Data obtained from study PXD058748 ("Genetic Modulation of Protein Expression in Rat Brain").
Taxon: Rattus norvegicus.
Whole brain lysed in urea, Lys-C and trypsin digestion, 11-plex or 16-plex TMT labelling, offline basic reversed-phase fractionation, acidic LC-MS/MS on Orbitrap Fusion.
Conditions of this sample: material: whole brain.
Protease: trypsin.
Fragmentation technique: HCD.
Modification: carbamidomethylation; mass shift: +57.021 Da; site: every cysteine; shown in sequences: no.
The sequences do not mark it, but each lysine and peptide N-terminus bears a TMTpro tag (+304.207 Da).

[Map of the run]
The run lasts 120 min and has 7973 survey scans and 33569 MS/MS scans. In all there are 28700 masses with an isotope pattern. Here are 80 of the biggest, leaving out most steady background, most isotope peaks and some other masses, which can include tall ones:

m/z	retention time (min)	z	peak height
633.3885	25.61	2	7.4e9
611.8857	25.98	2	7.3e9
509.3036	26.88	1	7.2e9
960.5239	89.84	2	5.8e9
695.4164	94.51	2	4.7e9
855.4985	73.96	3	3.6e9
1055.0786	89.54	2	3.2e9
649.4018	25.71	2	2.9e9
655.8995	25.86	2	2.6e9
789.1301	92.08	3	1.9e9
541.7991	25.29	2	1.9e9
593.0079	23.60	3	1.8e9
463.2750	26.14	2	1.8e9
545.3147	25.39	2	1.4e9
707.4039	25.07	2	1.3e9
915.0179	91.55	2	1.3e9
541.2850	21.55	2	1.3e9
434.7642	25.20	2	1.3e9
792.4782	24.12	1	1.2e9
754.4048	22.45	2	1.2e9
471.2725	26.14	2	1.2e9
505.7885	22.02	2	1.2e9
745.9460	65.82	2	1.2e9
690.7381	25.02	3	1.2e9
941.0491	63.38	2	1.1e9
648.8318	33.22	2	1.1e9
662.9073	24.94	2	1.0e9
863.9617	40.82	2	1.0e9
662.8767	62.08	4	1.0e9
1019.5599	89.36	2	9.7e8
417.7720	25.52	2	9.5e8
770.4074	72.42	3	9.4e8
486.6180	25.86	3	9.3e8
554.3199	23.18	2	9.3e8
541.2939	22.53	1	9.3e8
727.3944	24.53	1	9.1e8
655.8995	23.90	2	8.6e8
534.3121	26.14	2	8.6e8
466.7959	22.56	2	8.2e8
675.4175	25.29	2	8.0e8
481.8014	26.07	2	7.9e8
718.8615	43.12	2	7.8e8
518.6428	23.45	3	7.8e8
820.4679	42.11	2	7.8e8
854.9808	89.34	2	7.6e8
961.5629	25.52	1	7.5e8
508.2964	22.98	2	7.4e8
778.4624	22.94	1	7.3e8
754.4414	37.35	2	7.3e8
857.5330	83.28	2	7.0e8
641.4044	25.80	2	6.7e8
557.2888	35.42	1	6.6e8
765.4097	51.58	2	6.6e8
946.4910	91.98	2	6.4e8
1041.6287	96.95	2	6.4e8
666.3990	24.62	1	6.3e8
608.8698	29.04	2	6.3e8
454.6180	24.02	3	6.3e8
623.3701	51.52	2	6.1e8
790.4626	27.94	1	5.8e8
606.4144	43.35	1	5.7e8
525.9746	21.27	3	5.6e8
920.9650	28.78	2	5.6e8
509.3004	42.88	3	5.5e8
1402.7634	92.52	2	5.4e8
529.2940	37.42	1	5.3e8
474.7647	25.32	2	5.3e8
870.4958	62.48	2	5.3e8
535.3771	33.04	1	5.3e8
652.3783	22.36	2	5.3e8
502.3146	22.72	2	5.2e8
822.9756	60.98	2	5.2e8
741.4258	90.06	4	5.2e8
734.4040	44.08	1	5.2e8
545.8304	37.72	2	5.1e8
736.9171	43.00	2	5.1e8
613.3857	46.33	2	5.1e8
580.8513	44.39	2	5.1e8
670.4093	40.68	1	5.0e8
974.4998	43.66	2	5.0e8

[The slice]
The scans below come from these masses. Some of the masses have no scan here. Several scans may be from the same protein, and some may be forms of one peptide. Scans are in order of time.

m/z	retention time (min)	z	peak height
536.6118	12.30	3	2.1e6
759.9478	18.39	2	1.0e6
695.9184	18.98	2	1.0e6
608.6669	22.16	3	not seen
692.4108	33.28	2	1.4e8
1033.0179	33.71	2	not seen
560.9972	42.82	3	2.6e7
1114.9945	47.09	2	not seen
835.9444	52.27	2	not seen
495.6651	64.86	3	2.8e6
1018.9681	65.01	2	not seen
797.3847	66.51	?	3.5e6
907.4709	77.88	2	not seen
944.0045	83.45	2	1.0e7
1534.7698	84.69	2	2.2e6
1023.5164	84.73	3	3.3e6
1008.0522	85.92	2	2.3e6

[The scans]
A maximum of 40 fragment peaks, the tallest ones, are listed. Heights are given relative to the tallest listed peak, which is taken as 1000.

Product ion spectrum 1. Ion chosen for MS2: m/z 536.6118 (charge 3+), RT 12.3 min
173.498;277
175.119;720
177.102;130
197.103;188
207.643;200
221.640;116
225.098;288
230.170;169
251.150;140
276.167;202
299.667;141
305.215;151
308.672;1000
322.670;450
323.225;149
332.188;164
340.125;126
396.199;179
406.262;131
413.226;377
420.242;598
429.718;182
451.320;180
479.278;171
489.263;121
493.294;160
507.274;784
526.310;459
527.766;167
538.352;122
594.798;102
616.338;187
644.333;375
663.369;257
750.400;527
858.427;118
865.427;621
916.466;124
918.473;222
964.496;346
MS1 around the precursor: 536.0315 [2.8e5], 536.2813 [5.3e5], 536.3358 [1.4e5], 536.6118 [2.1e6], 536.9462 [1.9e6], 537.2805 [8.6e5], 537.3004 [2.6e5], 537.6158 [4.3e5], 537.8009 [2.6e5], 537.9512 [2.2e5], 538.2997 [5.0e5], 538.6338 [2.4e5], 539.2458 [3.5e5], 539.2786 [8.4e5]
Peaks accounted for: [(175.119, "y1 +R"), (276.167, "y2 +T"), (413.226, "y3 +H"), (526.310, "y4 +L"), (663.369, "y5 +H"), (332.188, "y5^2"), (750.400, "y6 +S"), (865.427, "y7 +D"), (964.496, "y8 +V"), (594.798, "y10^2 +SH"), (420.242, "b1 +D"), (507.274, "b2 +S"), (644.333, "b3 +H"), (322.670, "b3^2"), (858.427, "b5 +VD"), (429.718, "b5^2"), (396.199, "y3-NH3"), (489.263, "b2-H2O"), (479.278, "a2"), (616.338, "a3"), (197.103, "SH-CO internal"), (225.098, "SH internal"), (251.150, "HL internal"), (340.125, "DSH internal"), (305.215, "cleaved tag")]
Leading candidate: DSHVDSHLHTR
Match probability: 99%
From: Aminomethyltransferase (Amt, Q5XI85)

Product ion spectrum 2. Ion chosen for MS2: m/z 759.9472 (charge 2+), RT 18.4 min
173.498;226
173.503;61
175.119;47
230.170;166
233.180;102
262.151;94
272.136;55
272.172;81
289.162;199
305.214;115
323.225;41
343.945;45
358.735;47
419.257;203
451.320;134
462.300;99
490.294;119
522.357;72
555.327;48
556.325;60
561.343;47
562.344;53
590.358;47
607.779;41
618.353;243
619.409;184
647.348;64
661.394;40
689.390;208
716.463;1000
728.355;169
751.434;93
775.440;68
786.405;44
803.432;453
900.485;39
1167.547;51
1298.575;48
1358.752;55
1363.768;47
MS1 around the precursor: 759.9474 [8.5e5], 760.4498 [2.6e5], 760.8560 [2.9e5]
Peaks accounted for: [(451.320, "y1 +K"), (522.357, "y2 +A"), (619.409, "y3 +P"), (716.463, "y4 +P"), (358.735, "y4^2"), (419.257, "b1 +N"), (490.294, "b2 +A"), (618.353, "b3 +Q"), (689.390, "b4 +A"), (803.432, "b5 +N"), (900.485, "b6 +P"), (786.405, "b5-NH3"), (462.300, "a2"), (590.358, "a3"), (661.394, "a4"), (775.440, "a5"), (751.434, "precursor-NH3^2"), (305.214, "cleaved tag")]
Leading candidate: NAQANPPAK
Match probability: 99%
From: TOX high mobility group box family member 2 (Tox2, Q76IQ7)

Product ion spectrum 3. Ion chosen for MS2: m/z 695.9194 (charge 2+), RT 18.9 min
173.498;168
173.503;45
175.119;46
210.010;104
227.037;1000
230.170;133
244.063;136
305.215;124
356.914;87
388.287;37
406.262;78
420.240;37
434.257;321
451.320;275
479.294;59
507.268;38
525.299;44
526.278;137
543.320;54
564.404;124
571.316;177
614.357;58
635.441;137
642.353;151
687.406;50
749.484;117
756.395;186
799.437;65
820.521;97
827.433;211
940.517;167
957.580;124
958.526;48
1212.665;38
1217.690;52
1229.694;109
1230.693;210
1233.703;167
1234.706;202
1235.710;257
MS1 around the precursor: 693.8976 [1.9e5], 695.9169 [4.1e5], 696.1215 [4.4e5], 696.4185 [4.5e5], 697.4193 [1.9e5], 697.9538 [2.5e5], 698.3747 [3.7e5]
Peaks accounted for: [(451.320, "y1 +K"), (564.404, "y2 +L"), (635.441, "y3 +A"), (749.484, "y4 +N"), (820.521, "y5 +A"), (957.580, "y6 +H"), (479.294, "y6^2"), (434.257, "b1 +E"), (571.316, "b2 +H"), (642.353, "b3 +A"), (756.395, "b4 +N"), (827.433, "b5 +A"), (940.517, "b6 +L"), (406.262, "a1"), (543.320, "a2"), (614.357, "a3"), (799.437, "a5"), (687.406, "precursor-NH3^2"), (305.215, "cleaved tag")]
Leading candidate: EHANALK
Match probability: 99%
From: Farnesyl pyrophosphate synthase (Fdps, P05369)

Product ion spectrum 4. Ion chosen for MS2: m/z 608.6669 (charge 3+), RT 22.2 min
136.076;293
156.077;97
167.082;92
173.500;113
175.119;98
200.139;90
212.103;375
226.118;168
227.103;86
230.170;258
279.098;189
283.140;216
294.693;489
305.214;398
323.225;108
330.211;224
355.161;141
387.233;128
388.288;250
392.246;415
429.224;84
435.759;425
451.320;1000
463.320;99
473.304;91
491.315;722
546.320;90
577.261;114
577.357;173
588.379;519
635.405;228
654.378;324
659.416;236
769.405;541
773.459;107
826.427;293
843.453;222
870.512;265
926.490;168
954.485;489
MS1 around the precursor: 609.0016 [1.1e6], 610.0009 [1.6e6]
Peaks accounted for: [(451.320, "y1 +K"), (588.379, "y2 +H"), (294.693, "y2^2"), (659.416, "y3 +A"), (330.211, "y3^2"), (773.459, "y4 +N"), (387.233, "y4^2"), (870.512, "y5 +P"), (435.759, "y5^2"), (392.246, "b1 +S"), (491.315, "b2 +V"), (654.378, "b3 +Y"), (769.405, "b4 +D"), (826.427, "b5 +G"), (954.485, "b6 +Q"), (473.304, "b2-H2O"), (463.320, "a2"), (926.490, "a6"), (212.103, "PN internal"), (226.118, "QP internal"), (279.098, "YD internal"), (283.140, "GQP internal"), (136.076, "Imm-Y"), (305.214, "cleaved tag")]
Leading candidate: SVYDGQPNAHK
Match probability: 99%
From: Exocyst complex component 6 (Exoc6, O54923)

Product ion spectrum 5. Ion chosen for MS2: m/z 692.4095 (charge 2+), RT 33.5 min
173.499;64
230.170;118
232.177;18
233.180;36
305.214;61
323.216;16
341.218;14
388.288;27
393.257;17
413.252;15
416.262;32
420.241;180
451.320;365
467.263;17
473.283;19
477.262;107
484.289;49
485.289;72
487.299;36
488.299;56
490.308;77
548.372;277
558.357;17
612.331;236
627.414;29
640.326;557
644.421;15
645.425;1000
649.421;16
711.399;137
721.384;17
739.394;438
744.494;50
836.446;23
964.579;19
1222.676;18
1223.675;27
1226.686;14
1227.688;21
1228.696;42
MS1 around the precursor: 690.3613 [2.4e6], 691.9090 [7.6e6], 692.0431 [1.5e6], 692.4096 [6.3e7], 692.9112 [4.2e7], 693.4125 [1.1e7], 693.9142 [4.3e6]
Peaks accounted for: [(451.320, "y1 +K"), (548.372, "y2 +P"), (645.425, "y3 +P"), (744.494, "y4 +V"), (964.579, "y6 +GY"), (420.241, "b1 +D"), (477.262, "b2 +G"), (640.326, "b3 +Y"), (739.394, "b4 +V"), (836.446, "b5 +P"), (627.414, "y3-H2O"), (721.384, "b4-H2O"), (612.331, "a3"), (711.399, "a4"), (305.214, "cleaved tag")]
Leading candidate: DGYVPPK
Match probability: 99%
From: Coronin-1A (Coro1a, Q91ZN1)

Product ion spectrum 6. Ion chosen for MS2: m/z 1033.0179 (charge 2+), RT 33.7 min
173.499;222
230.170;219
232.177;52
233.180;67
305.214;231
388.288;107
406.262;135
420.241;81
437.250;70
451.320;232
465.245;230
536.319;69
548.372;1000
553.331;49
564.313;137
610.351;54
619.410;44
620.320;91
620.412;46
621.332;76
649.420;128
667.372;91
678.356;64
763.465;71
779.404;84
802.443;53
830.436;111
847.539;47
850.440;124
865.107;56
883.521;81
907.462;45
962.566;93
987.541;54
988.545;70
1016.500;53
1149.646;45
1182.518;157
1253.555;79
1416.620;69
Peaks accounted for: [(451.320, "y1 +K"), (548.372, "y2 +P"), (649.420, "y3 +T"), (883.521, "y5 +AY"), (465.245, "b1 +C"), (564.313, "b2 +V"), (621.332, "b3 +G"), (678.356, "b4 +G"), (779.404, "b5 +T"), (850.440, "b6 +A"), (907.462, "b7 +G"), (1182.518, "b9 +CD"), (1253.555, "b10 +A"), (1416.620, "b11 +Y"), (437.250, "a1"), (536.319, "a2"), (305.214, "cleaved tag")]
Leading candidate: CVGGTAGCDAYTPK
Match probability: 99%
From: Store-operated calcium entry-associated regulatory factor (Saraf, Q6AYN2)

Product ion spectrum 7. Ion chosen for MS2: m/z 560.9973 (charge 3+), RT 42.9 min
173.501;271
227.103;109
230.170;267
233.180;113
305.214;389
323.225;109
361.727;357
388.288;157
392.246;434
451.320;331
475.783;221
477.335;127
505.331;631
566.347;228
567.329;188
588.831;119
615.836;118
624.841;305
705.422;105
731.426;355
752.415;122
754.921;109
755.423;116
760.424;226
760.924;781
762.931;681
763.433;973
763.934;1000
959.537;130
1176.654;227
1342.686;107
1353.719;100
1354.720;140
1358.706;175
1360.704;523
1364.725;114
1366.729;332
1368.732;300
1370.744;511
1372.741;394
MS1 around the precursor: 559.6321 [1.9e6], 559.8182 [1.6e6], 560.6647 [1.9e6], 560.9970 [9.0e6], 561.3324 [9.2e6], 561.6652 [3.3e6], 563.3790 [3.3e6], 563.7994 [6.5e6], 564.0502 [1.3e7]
Peaks accounted for: [(451.320, "y1 +K"), (566.347, "y2 +D"), (361.727, "y3^2 +R"), (475.783, "y5^2 +LD"), (1176.654, "y7 +PE"), (588.831, "y7^2"), (392.246, "b1 +S"), (505.331, "b2 +L"), (731.426, "b4 +PE"), (959.537, "b6 +LD"), (615.836, "b8^2 +RD"), (705.422, "y3-NH3"), (477.335, "a2"), (305.214, "cleaved tag")]
Leading candidate: SLPELDRDK
Match probability: 99%
From: Band 4.1-like protein 1 (Epb41l1, Q9WTP0)

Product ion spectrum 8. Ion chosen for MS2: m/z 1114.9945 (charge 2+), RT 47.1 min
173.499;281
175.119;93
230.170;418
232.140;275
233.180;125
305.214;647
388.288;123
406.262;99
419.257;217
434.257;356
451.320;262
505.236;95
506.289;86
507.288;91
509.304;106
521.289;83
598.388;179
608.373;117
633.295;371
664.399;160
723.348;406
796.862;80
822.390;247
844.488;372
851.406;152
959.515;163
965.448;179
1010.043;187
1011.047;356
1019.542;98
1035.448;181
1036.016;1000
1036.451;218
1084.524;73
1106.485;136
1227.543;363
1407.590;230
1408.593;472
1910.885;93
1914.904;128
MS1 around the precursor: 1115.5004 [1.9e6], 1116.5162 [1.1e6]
Peaks accounted for: [(175.119, "y1 +R"), (232.140, "y2 +G"), (505.236, "y5 +SGE"), (633.295, "y7 +GA"), (1035.448, "y10 +SWE"), (1407.590, "y13 +GWE"), (419.257, "b1 +N"), (506.289, "b2 +S"), (822.390, "b5 +NSD"), (1106.485, "precursor-NH3^2"), (305.214, "cleaved tag"), (1036.451, "y10 isotope")]
Leading candidate: NSNSDGWESWEGASGEGR
Match probability: 90%
From: ADP-ribosylation factor GTPase-activating protein 1 (Arfgap1, Q62848)

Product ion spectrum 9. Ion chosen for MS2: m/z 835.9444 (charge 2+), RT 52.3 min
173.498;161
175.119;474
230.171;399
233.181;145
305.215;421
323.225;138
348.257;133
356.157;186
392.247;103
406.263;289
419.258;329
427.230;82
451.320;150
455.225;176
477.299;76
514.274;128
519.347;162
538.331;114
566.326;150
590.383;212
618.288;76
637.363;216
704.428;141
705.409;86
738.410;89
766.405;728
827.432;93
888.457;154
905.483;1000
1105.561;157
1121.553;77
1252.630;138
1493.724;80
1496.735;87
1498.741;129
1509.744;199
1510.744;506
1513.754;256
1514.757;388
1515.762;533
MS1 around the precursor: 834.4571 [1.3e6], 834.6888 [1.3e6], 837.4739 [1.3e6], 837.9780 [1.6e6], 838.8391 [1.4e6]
Peaks accounted for: [(175.119, "y1 +R"), (905.483, "y8"), (1105.561, "y10 +AE"), (1252.630, "y11 +F"), (419.258, "b1 +N"), (566.326, "b2 +F"), (637.363, "b3 +A"), (766.405, "b4 +E"), (1121.553, "b8"), (888.457, "y8-NH3"), (538.331, "a2"), (738.410, "a4"), (827.432, "precursor-NH3^2"), (356.157, "PGSN internal"), (455.225, "PGSNV internal"), (618.288, "PGSNVY internal"), (305.215, "cleaved tag")]
Leading candidate: NFAEPGSNVYLR
Match probability: 99%
From: Glycogen debranching enzyme (Agl, A6HVA9)

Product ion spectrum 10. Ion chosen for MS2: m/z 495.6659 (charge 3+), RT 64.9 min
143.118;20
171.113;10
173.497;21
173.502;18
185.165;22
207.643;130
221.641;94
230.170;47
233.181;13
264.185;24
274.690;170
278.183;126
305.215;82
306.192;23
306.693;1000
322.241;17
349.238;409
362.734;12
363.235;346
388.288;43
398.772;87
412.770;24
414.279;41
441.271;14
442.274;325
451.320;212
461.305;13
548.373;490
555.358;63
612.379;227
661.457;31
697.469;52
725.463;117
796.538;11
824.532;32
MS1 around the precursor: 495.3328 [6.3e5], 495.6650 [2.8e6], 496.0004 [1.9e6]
Peaks accounted for: [(451.320, "y1 +K"), (442.274, "b1 +H"), (221.641, "b1^2"), (555.358, "b2 +I"), (278.183, "b2^2"), (612.379, "b3 +G"), (306.693, "b3^2"), (725.463, "b4 +L"), (363.235, "b4^2"), (414.279, "a1"), (697.469, "a4"), (143.118, "IG-CO internal"), (171.113, "IG internal"), (305.215, "cleaved tag")]
Leading candidate: HIGLIPVK
Match probability: 45%
Close rivals: HIGLIVPK (prob. 40%)
These differ by one swap of neighbours.
From: Harmonin (Ush1c, A0A8I5ZR66), if the peptide is right

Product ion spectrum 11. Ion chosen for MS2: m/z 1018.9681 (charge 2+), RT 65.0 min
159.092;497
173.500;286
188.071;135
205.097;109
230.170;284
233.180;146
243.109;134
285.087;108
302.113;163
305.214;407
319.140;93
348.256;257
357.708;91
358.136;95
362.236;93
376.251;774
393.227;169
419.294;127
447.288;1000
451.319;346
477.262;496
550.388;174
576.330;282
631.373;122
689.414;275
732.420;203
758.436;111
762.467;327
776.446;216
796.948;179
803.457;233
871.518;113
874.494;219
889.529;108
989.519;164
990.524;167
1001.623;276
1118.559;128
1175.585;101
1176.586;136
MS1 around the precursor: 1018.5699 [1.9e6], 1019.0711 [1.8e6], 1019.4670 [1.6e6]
Peaks accounted for: [(205.097, "y1 +W"), (319.140, "y2 +N"), (376.251, "b1 +A"), (447.288, "b2 +A"), (631.373, "b4 +PS"), (732.420, "b5 +T"), (803.457, "b6 +A"), (874.494, "b7 +A"), (989.519, "b8 +D"), (1118.559, "b9 +E"), (1175.585, "b10 +G"), (302.113, "y2-NH3"), (348.256, "a1"), (419.294, "a2"), (243.109, "NQ internal"), (358.136, "DNQ internal"), (159.092, "Imm-W"), (305.214, "cleaved tag"), (990.524, "b8 isotope"), (1176.586, "b10 isotope")]
Leading candidate: AAPSTAADEGWDNQNW
Match probability: 99%
From: ADP-ribosylation factor GTPase-activating protein 1 (Arfgap1, Q62848)

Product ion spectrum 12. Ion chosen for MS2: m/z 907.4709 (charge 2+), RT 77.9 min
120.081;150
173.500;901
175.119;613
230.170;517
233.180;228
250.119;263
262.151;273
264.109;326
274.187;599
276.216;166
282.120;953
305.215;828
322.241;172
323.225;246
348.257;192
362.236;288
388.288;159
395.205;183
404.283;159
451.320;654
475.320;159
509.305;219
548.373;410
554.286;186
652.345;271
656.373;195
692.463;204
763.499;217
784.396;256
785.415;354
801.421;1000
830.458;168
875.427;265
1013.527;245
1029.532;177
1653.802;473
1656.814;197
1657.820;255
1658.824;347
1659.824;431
Peaks accounted for: [(175.119, "y1 +R"), (274.187, "y2 +V"), (801.421, "y7"), (1029.532, "y9 +ID"), (362.236, "b1 +G"), (509.305, "b2 +F"), (656.373, "b3 +F"), (785.415, "b4 +E"), (1013.527, "b6 +ID"), (784.396, "y7-NH3"), (120.081, "Imm-F"), (305.215, "cleaved tag")]
Leading candidate: GFFEIDQVNGEVR
Match probability: 99%
From: Protocadherin-19 (Pcdh19, A0A0G2K8I5)

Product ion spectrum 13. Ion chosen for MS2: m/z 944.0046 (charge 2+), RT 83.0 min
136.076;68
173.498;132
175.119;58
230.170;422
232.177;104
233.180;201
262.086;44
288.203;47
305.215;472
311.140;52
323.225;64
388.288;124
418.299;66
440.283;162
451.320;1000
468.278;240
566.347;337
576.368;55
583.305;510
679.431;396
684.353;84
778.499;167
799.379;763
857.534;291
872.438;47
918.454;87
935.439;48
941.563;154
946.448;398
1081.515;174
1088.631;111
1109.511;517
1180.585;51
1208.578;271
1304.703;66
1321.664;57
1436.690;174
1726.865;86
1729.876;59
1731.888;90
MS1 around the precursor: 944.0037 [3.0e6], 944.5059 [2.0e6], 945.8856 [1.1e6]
Peaks accounted for: [(451.320, "y1 +K"), (566.347, "y2 +D"), (679.431, "y3 +L"), (778.499, "y4 +V"), (941.563, "y5 +Y"), (1088.631, "y6 +F"), (1304.703, "y8 +TD"), (468.278, "b1 +Y"), (583.305, "b2 +D"), (684.353, "b3 +T"), (799.379, "b4 +D"), (946.448, "b5 +F"), (1109.511, "b6 +Y"), (1208.578, "b7 +V"), (1321.664, "b8 +L"), (1436.690, "b9 +D"), (440.283, "a1"), (918.454, "a5"), (1081.515, "a6"), (1180.585, "a7"), (311.140, "FY internal"), (136.076, "Imm-Y"), (305.215, "cleaved tag")]
Leading candidate: YDTDFYVLDK
Match probability: 99%
From: Aspartate--tRNA ligase, cytoplasmic (Dars1, P15178)

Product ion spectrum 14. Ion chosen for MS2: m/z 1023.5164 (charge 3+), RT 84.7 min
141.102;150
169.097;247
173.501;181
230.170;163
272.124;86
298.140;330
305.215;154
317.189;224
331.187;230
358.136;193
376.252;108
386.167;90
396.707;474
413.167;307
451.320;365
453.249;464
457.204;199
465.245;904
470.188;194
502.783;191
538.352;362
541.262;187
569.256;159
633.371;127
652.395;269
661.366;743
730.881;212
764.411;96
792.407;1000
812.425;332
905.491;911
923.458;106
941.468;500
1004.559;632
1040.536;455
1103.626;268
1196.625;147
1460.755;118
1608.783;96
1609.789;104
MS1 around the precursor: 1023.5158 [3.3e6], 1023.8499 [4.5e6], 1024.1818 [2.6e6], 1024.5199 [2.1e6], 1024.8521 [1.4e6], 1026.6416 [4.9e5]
Peaks accounted for: [(451.320, "y1 +K"), (538.352, "y2 +S"), (652.395, "y3 +N"), (812.425, "y4 +C"), (941.468, "y5 +E"), (1040.536, "y6 +V"), (1196.625, "y8 +GV"), (1608.783, "y12"), (465.245, "b1 +C"), (661.366, "b3 +PV"), (792.407, "b4 +M"), (905.491, "b5 +L"), (1004.559, "b6 +V"), (1103.626, "b7 +V"), (1460.755, "b11"), (923.458, "y5-H2O"), (633.371, "a3"), (764.411, "a4"), (141.102, "AP-CO internal"), (169.097, "AP internal"), (272.124, "VGD internal"), (298.140, "PAE internal"), (358.136, "GDNA internal"), (386.167, "VGDN internal"), (413.167, "PAED internal"), (470.188, "PAEDG internal"), (569.256, "PAEDGV internal"), (305.215, "cleaved tag"), (1609.789, "y12 isotope")]
Leading candidate: CPVMLVVGDNAPAEDGVVECNSK
Match probability: 99%
From: Protein NDRG4 (Ndrg4, Q9Z2L9)

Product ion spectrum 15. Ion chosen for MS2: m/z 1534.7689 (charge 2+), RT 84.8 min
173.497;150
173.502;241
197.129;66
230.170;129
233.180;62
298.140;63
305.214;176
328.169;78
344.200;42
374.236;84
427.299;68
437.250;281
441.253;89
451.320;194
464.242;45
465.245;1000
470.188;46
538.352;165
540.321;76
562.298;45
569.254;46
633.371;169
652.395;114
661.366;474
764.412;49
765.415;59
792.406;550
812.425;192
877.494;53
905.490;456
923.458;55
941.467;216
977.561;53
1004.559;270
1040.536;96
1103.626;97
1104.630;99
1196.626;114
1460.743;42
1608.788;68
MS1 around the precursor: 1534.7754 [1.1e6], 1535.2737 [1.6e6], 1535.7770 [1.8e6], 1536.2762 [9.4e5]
Same neutral mass as scan 14, in a different charge state and at about the same time. Shared peaks include scan 14's y1, y2, y3, y4, y5, y6, y8 and y12.
Peaks accounted for: [(451.320, "y1 +K"), (538.352, "y2 +S"), (652.395, "y3 +N"), (812.425, "y4 +C"), (941.467, "y5 +E"), (1040.536, "y6 +V"), (1196.626, "y8 +GV"), (1608.788, "y12"), (465.245, "b1 +C"), (562.298, "b2 +P"), (661.366, "b3 +V"), (792.406, "b4 +M"), (905.490, "b5 +L"), (1004.559, "b6 +V"), (1103.626, "b7 +V"), (1460.743, "b11"), (923.458, "y5-H2O"), (437.250, "a1"), (633.371, "a3"), (764.412, "a4"), (877.494, "a5"), (197.129, "PV internal"), (298.140, "PAE internal"), (328.169, "PVM internal"), (344.200, "VML internal"), (441.253, "PVML internal"), (470.188, "PAEDG internal"), (540.321, "PVMLV internal"), (569.254, "PAEDGV internal"), (305.214, "cleaved tag"), (1104.630, "b7 isotope")]
Leading candidate: CPVMLVVGDNAPAEDGVVECNSK
Match probability: 99%
From: Protein NDRG4 (Ndrg4, Q9Z2L9)

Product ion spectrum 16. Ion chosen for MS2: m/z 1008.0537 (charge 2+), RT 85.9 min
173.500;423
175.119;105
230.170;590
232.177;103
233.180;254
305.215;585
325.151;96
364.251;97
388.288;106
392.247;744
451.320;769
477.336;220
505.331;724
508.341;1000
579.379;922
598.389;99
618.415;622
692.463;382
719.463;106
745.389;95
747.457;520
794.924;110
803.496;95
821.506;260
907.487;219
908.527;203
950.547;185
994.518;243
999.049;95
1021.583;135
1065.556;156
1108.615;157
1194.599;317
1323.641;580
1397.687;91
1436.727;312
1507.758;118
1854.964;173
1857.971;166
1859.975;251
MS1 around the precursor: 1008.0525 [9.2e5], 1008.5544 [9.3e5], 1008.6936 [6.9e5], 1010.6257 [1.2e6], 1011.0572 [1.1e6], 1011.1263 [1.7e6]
Peaks accounted for: [(451.320, "y1 +K"), (508.341, "y2 +G"), (579.379, "y3 +A"), (692.463, "y4 +I"), (821.506, "y5 +E"), (950.547, "y6 +E"), (1021.583, "y7 +A"), (1108.615, "y8 +S"), (1397.687, "y10 +EC"), (392.247, "b1 +S"), (505.331, "b2 +L"), (618.415, "b3 +L"), (747.457, "b4 +E"), (907.487, "b5 +C"), (994.518, "b6 +S"), (1065.556, "b7 +A"), (1194.599, "b8 +E"), (1323.641, "b9 +E"), (1436.727, "b10 +I"), (1507.758, "b11 +A"), (803.496, "y5-H2O"), (364.251, "a1"), (477.336, "a2"), (719.463, "a4"), (999.049, "precursor-H2O^2"), (305.215, "cleaved tag")]
Leading candidate: SLLECSAEEIAGK
Match probability: 99%
From: E3 ubiquitin-protein ligase (Ubr2, D5MTH0)

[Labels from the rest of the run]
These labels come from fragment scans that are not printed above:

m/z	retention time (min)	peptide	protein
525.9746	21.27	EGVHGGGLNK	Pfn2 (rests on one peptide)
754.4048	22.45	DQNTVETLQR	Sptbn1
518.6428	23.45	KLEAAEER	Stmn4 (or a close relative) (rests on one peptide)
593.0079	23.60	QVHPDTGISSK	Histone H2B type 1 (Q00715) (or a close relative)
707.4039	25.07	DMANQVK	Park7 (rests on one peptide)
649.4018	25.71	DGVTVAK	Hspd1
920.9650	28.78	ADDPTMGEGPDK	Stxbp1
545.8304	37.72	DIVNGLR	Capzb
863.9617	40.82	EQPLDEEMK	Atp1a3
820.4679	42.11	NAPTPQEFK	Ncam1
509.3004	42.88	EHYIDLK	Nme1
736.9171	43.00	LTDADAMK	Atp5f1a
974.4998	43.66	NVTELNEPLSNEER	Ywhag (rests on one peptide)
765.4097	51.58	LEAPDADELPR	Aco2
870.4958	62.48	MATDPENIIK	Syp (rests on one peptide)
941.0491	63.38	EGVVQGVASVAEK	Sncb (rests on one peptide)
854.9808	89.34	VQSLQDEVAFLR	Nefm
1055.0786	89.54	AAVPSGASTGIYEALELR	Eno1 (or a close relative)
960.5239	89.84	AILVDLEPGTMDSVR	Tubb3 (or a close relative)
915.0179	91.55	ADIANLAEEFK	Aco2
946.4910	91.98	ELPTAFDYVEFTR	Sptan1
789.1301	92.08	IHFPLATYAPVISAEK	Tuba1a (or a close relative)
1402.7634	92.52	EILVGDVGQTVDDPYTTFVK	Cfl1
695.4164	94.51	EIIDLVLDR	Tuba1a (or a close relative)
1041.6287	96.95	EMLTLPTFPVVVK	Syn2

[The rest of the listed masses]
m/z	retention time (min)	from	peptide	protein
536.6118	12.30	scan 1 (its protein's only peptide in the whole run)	DSHVDSHLHTR	Amt (rests on one peptide)
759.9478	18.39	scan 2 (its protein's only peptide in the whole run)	NAQANPPAK	Tox2 (rests on one peptide)
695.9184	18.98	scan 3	EHANALK	Fdps
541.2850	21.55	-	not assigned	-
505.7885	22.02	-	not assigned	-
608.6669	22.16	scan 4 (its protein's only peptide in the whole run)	SVYDGQPNAHK	Exoc6 (rests on one peptide)
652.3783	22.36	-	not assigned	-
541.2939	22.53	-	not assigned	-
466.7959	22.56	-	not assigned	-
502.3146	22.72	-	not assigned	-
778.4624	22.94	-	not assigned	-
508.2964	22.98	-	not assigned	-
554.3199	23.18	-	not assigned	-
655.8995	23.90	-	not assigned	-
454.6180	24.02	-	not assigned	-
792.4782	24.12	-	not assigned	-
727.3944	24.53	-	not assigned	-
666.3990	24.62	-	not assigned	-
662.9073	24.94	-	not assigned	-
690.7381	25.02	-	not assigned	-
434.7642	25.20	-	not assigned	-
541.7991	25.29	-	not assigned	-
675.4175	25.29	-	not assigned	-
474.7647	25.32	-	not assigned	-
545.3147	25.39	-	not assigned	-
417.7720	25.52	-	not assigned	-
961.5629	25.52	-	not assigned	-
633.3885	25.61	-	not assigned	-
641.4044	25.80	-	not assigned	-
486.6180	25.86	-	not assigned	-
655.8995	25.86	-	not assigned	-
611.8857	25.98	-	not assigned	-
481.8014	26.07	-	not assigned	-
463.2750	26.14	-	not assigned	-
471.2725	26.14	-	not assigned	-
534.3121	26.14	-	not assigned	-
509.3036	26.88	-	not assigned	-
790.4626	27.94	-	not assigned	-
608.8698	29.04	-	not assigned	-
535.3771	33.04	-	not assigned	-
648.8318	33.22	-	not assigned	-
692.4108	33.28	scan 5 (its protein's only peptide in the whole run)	DGYVPPK	Coro1a (rests on one peptide)
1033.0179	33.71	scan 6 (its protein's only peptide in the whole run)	CVGGTAGCDAYTPK	Saraf (rests on one peptide)
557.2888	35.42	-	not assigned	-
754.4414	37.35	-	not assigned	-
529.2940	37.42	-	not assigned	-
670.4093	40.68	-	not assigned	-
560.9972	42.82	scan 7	SLPELDRDK	Epb41l1
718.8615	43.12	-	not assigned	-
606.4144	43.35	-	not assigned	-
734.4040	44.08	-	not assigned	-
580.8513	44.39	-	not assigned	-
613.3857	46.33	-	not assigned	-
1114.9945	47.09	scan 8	NSNSDGWESWEGASGEGR	Arfgap1
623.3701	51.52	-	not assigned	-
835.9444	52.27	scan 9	NFAEPGSNVYLR	Agl
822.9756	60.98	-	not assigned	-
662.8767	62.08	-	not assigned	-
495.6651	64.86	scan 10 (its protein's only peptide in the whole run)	HIGLIPVK (only a guess)	Ush1c, if the peptide is right (rests on one peptide)
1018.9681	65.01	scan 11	AAPSTAADEGWDNQNW	Arfgap1
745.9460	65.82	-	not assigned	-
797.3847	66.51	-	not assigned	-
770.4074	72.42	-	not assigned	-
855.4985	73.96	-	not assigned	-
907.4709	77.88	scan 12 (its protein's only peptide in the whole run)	GFFEIDQVNGEVR	Pcdh19 (rests on one peptide)
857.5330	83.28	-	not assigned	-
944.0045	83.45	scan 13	YDTDFYVLDK	Dars1
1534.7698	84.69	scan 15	CPVMLVVGDNAPAEDGVVECNSK	Ndrg4
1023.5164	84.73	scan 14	CPVMLVVGDNAPAEDGVVECNSK	Ndrg4
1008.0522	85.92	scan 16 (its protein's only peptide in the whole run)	SLLECSAEEIAGK	Ubr2 (rests on one peptide)
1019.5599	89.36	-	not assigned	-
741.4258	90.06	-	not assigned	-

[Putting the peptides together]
- Scans 8 and 11: 2 peptides of ADP-ribosylation factor GTPase-activating protein 1 (Arfgap1, Q62848). These scans cover residues 376-393 and 400-415 of its 415 residues.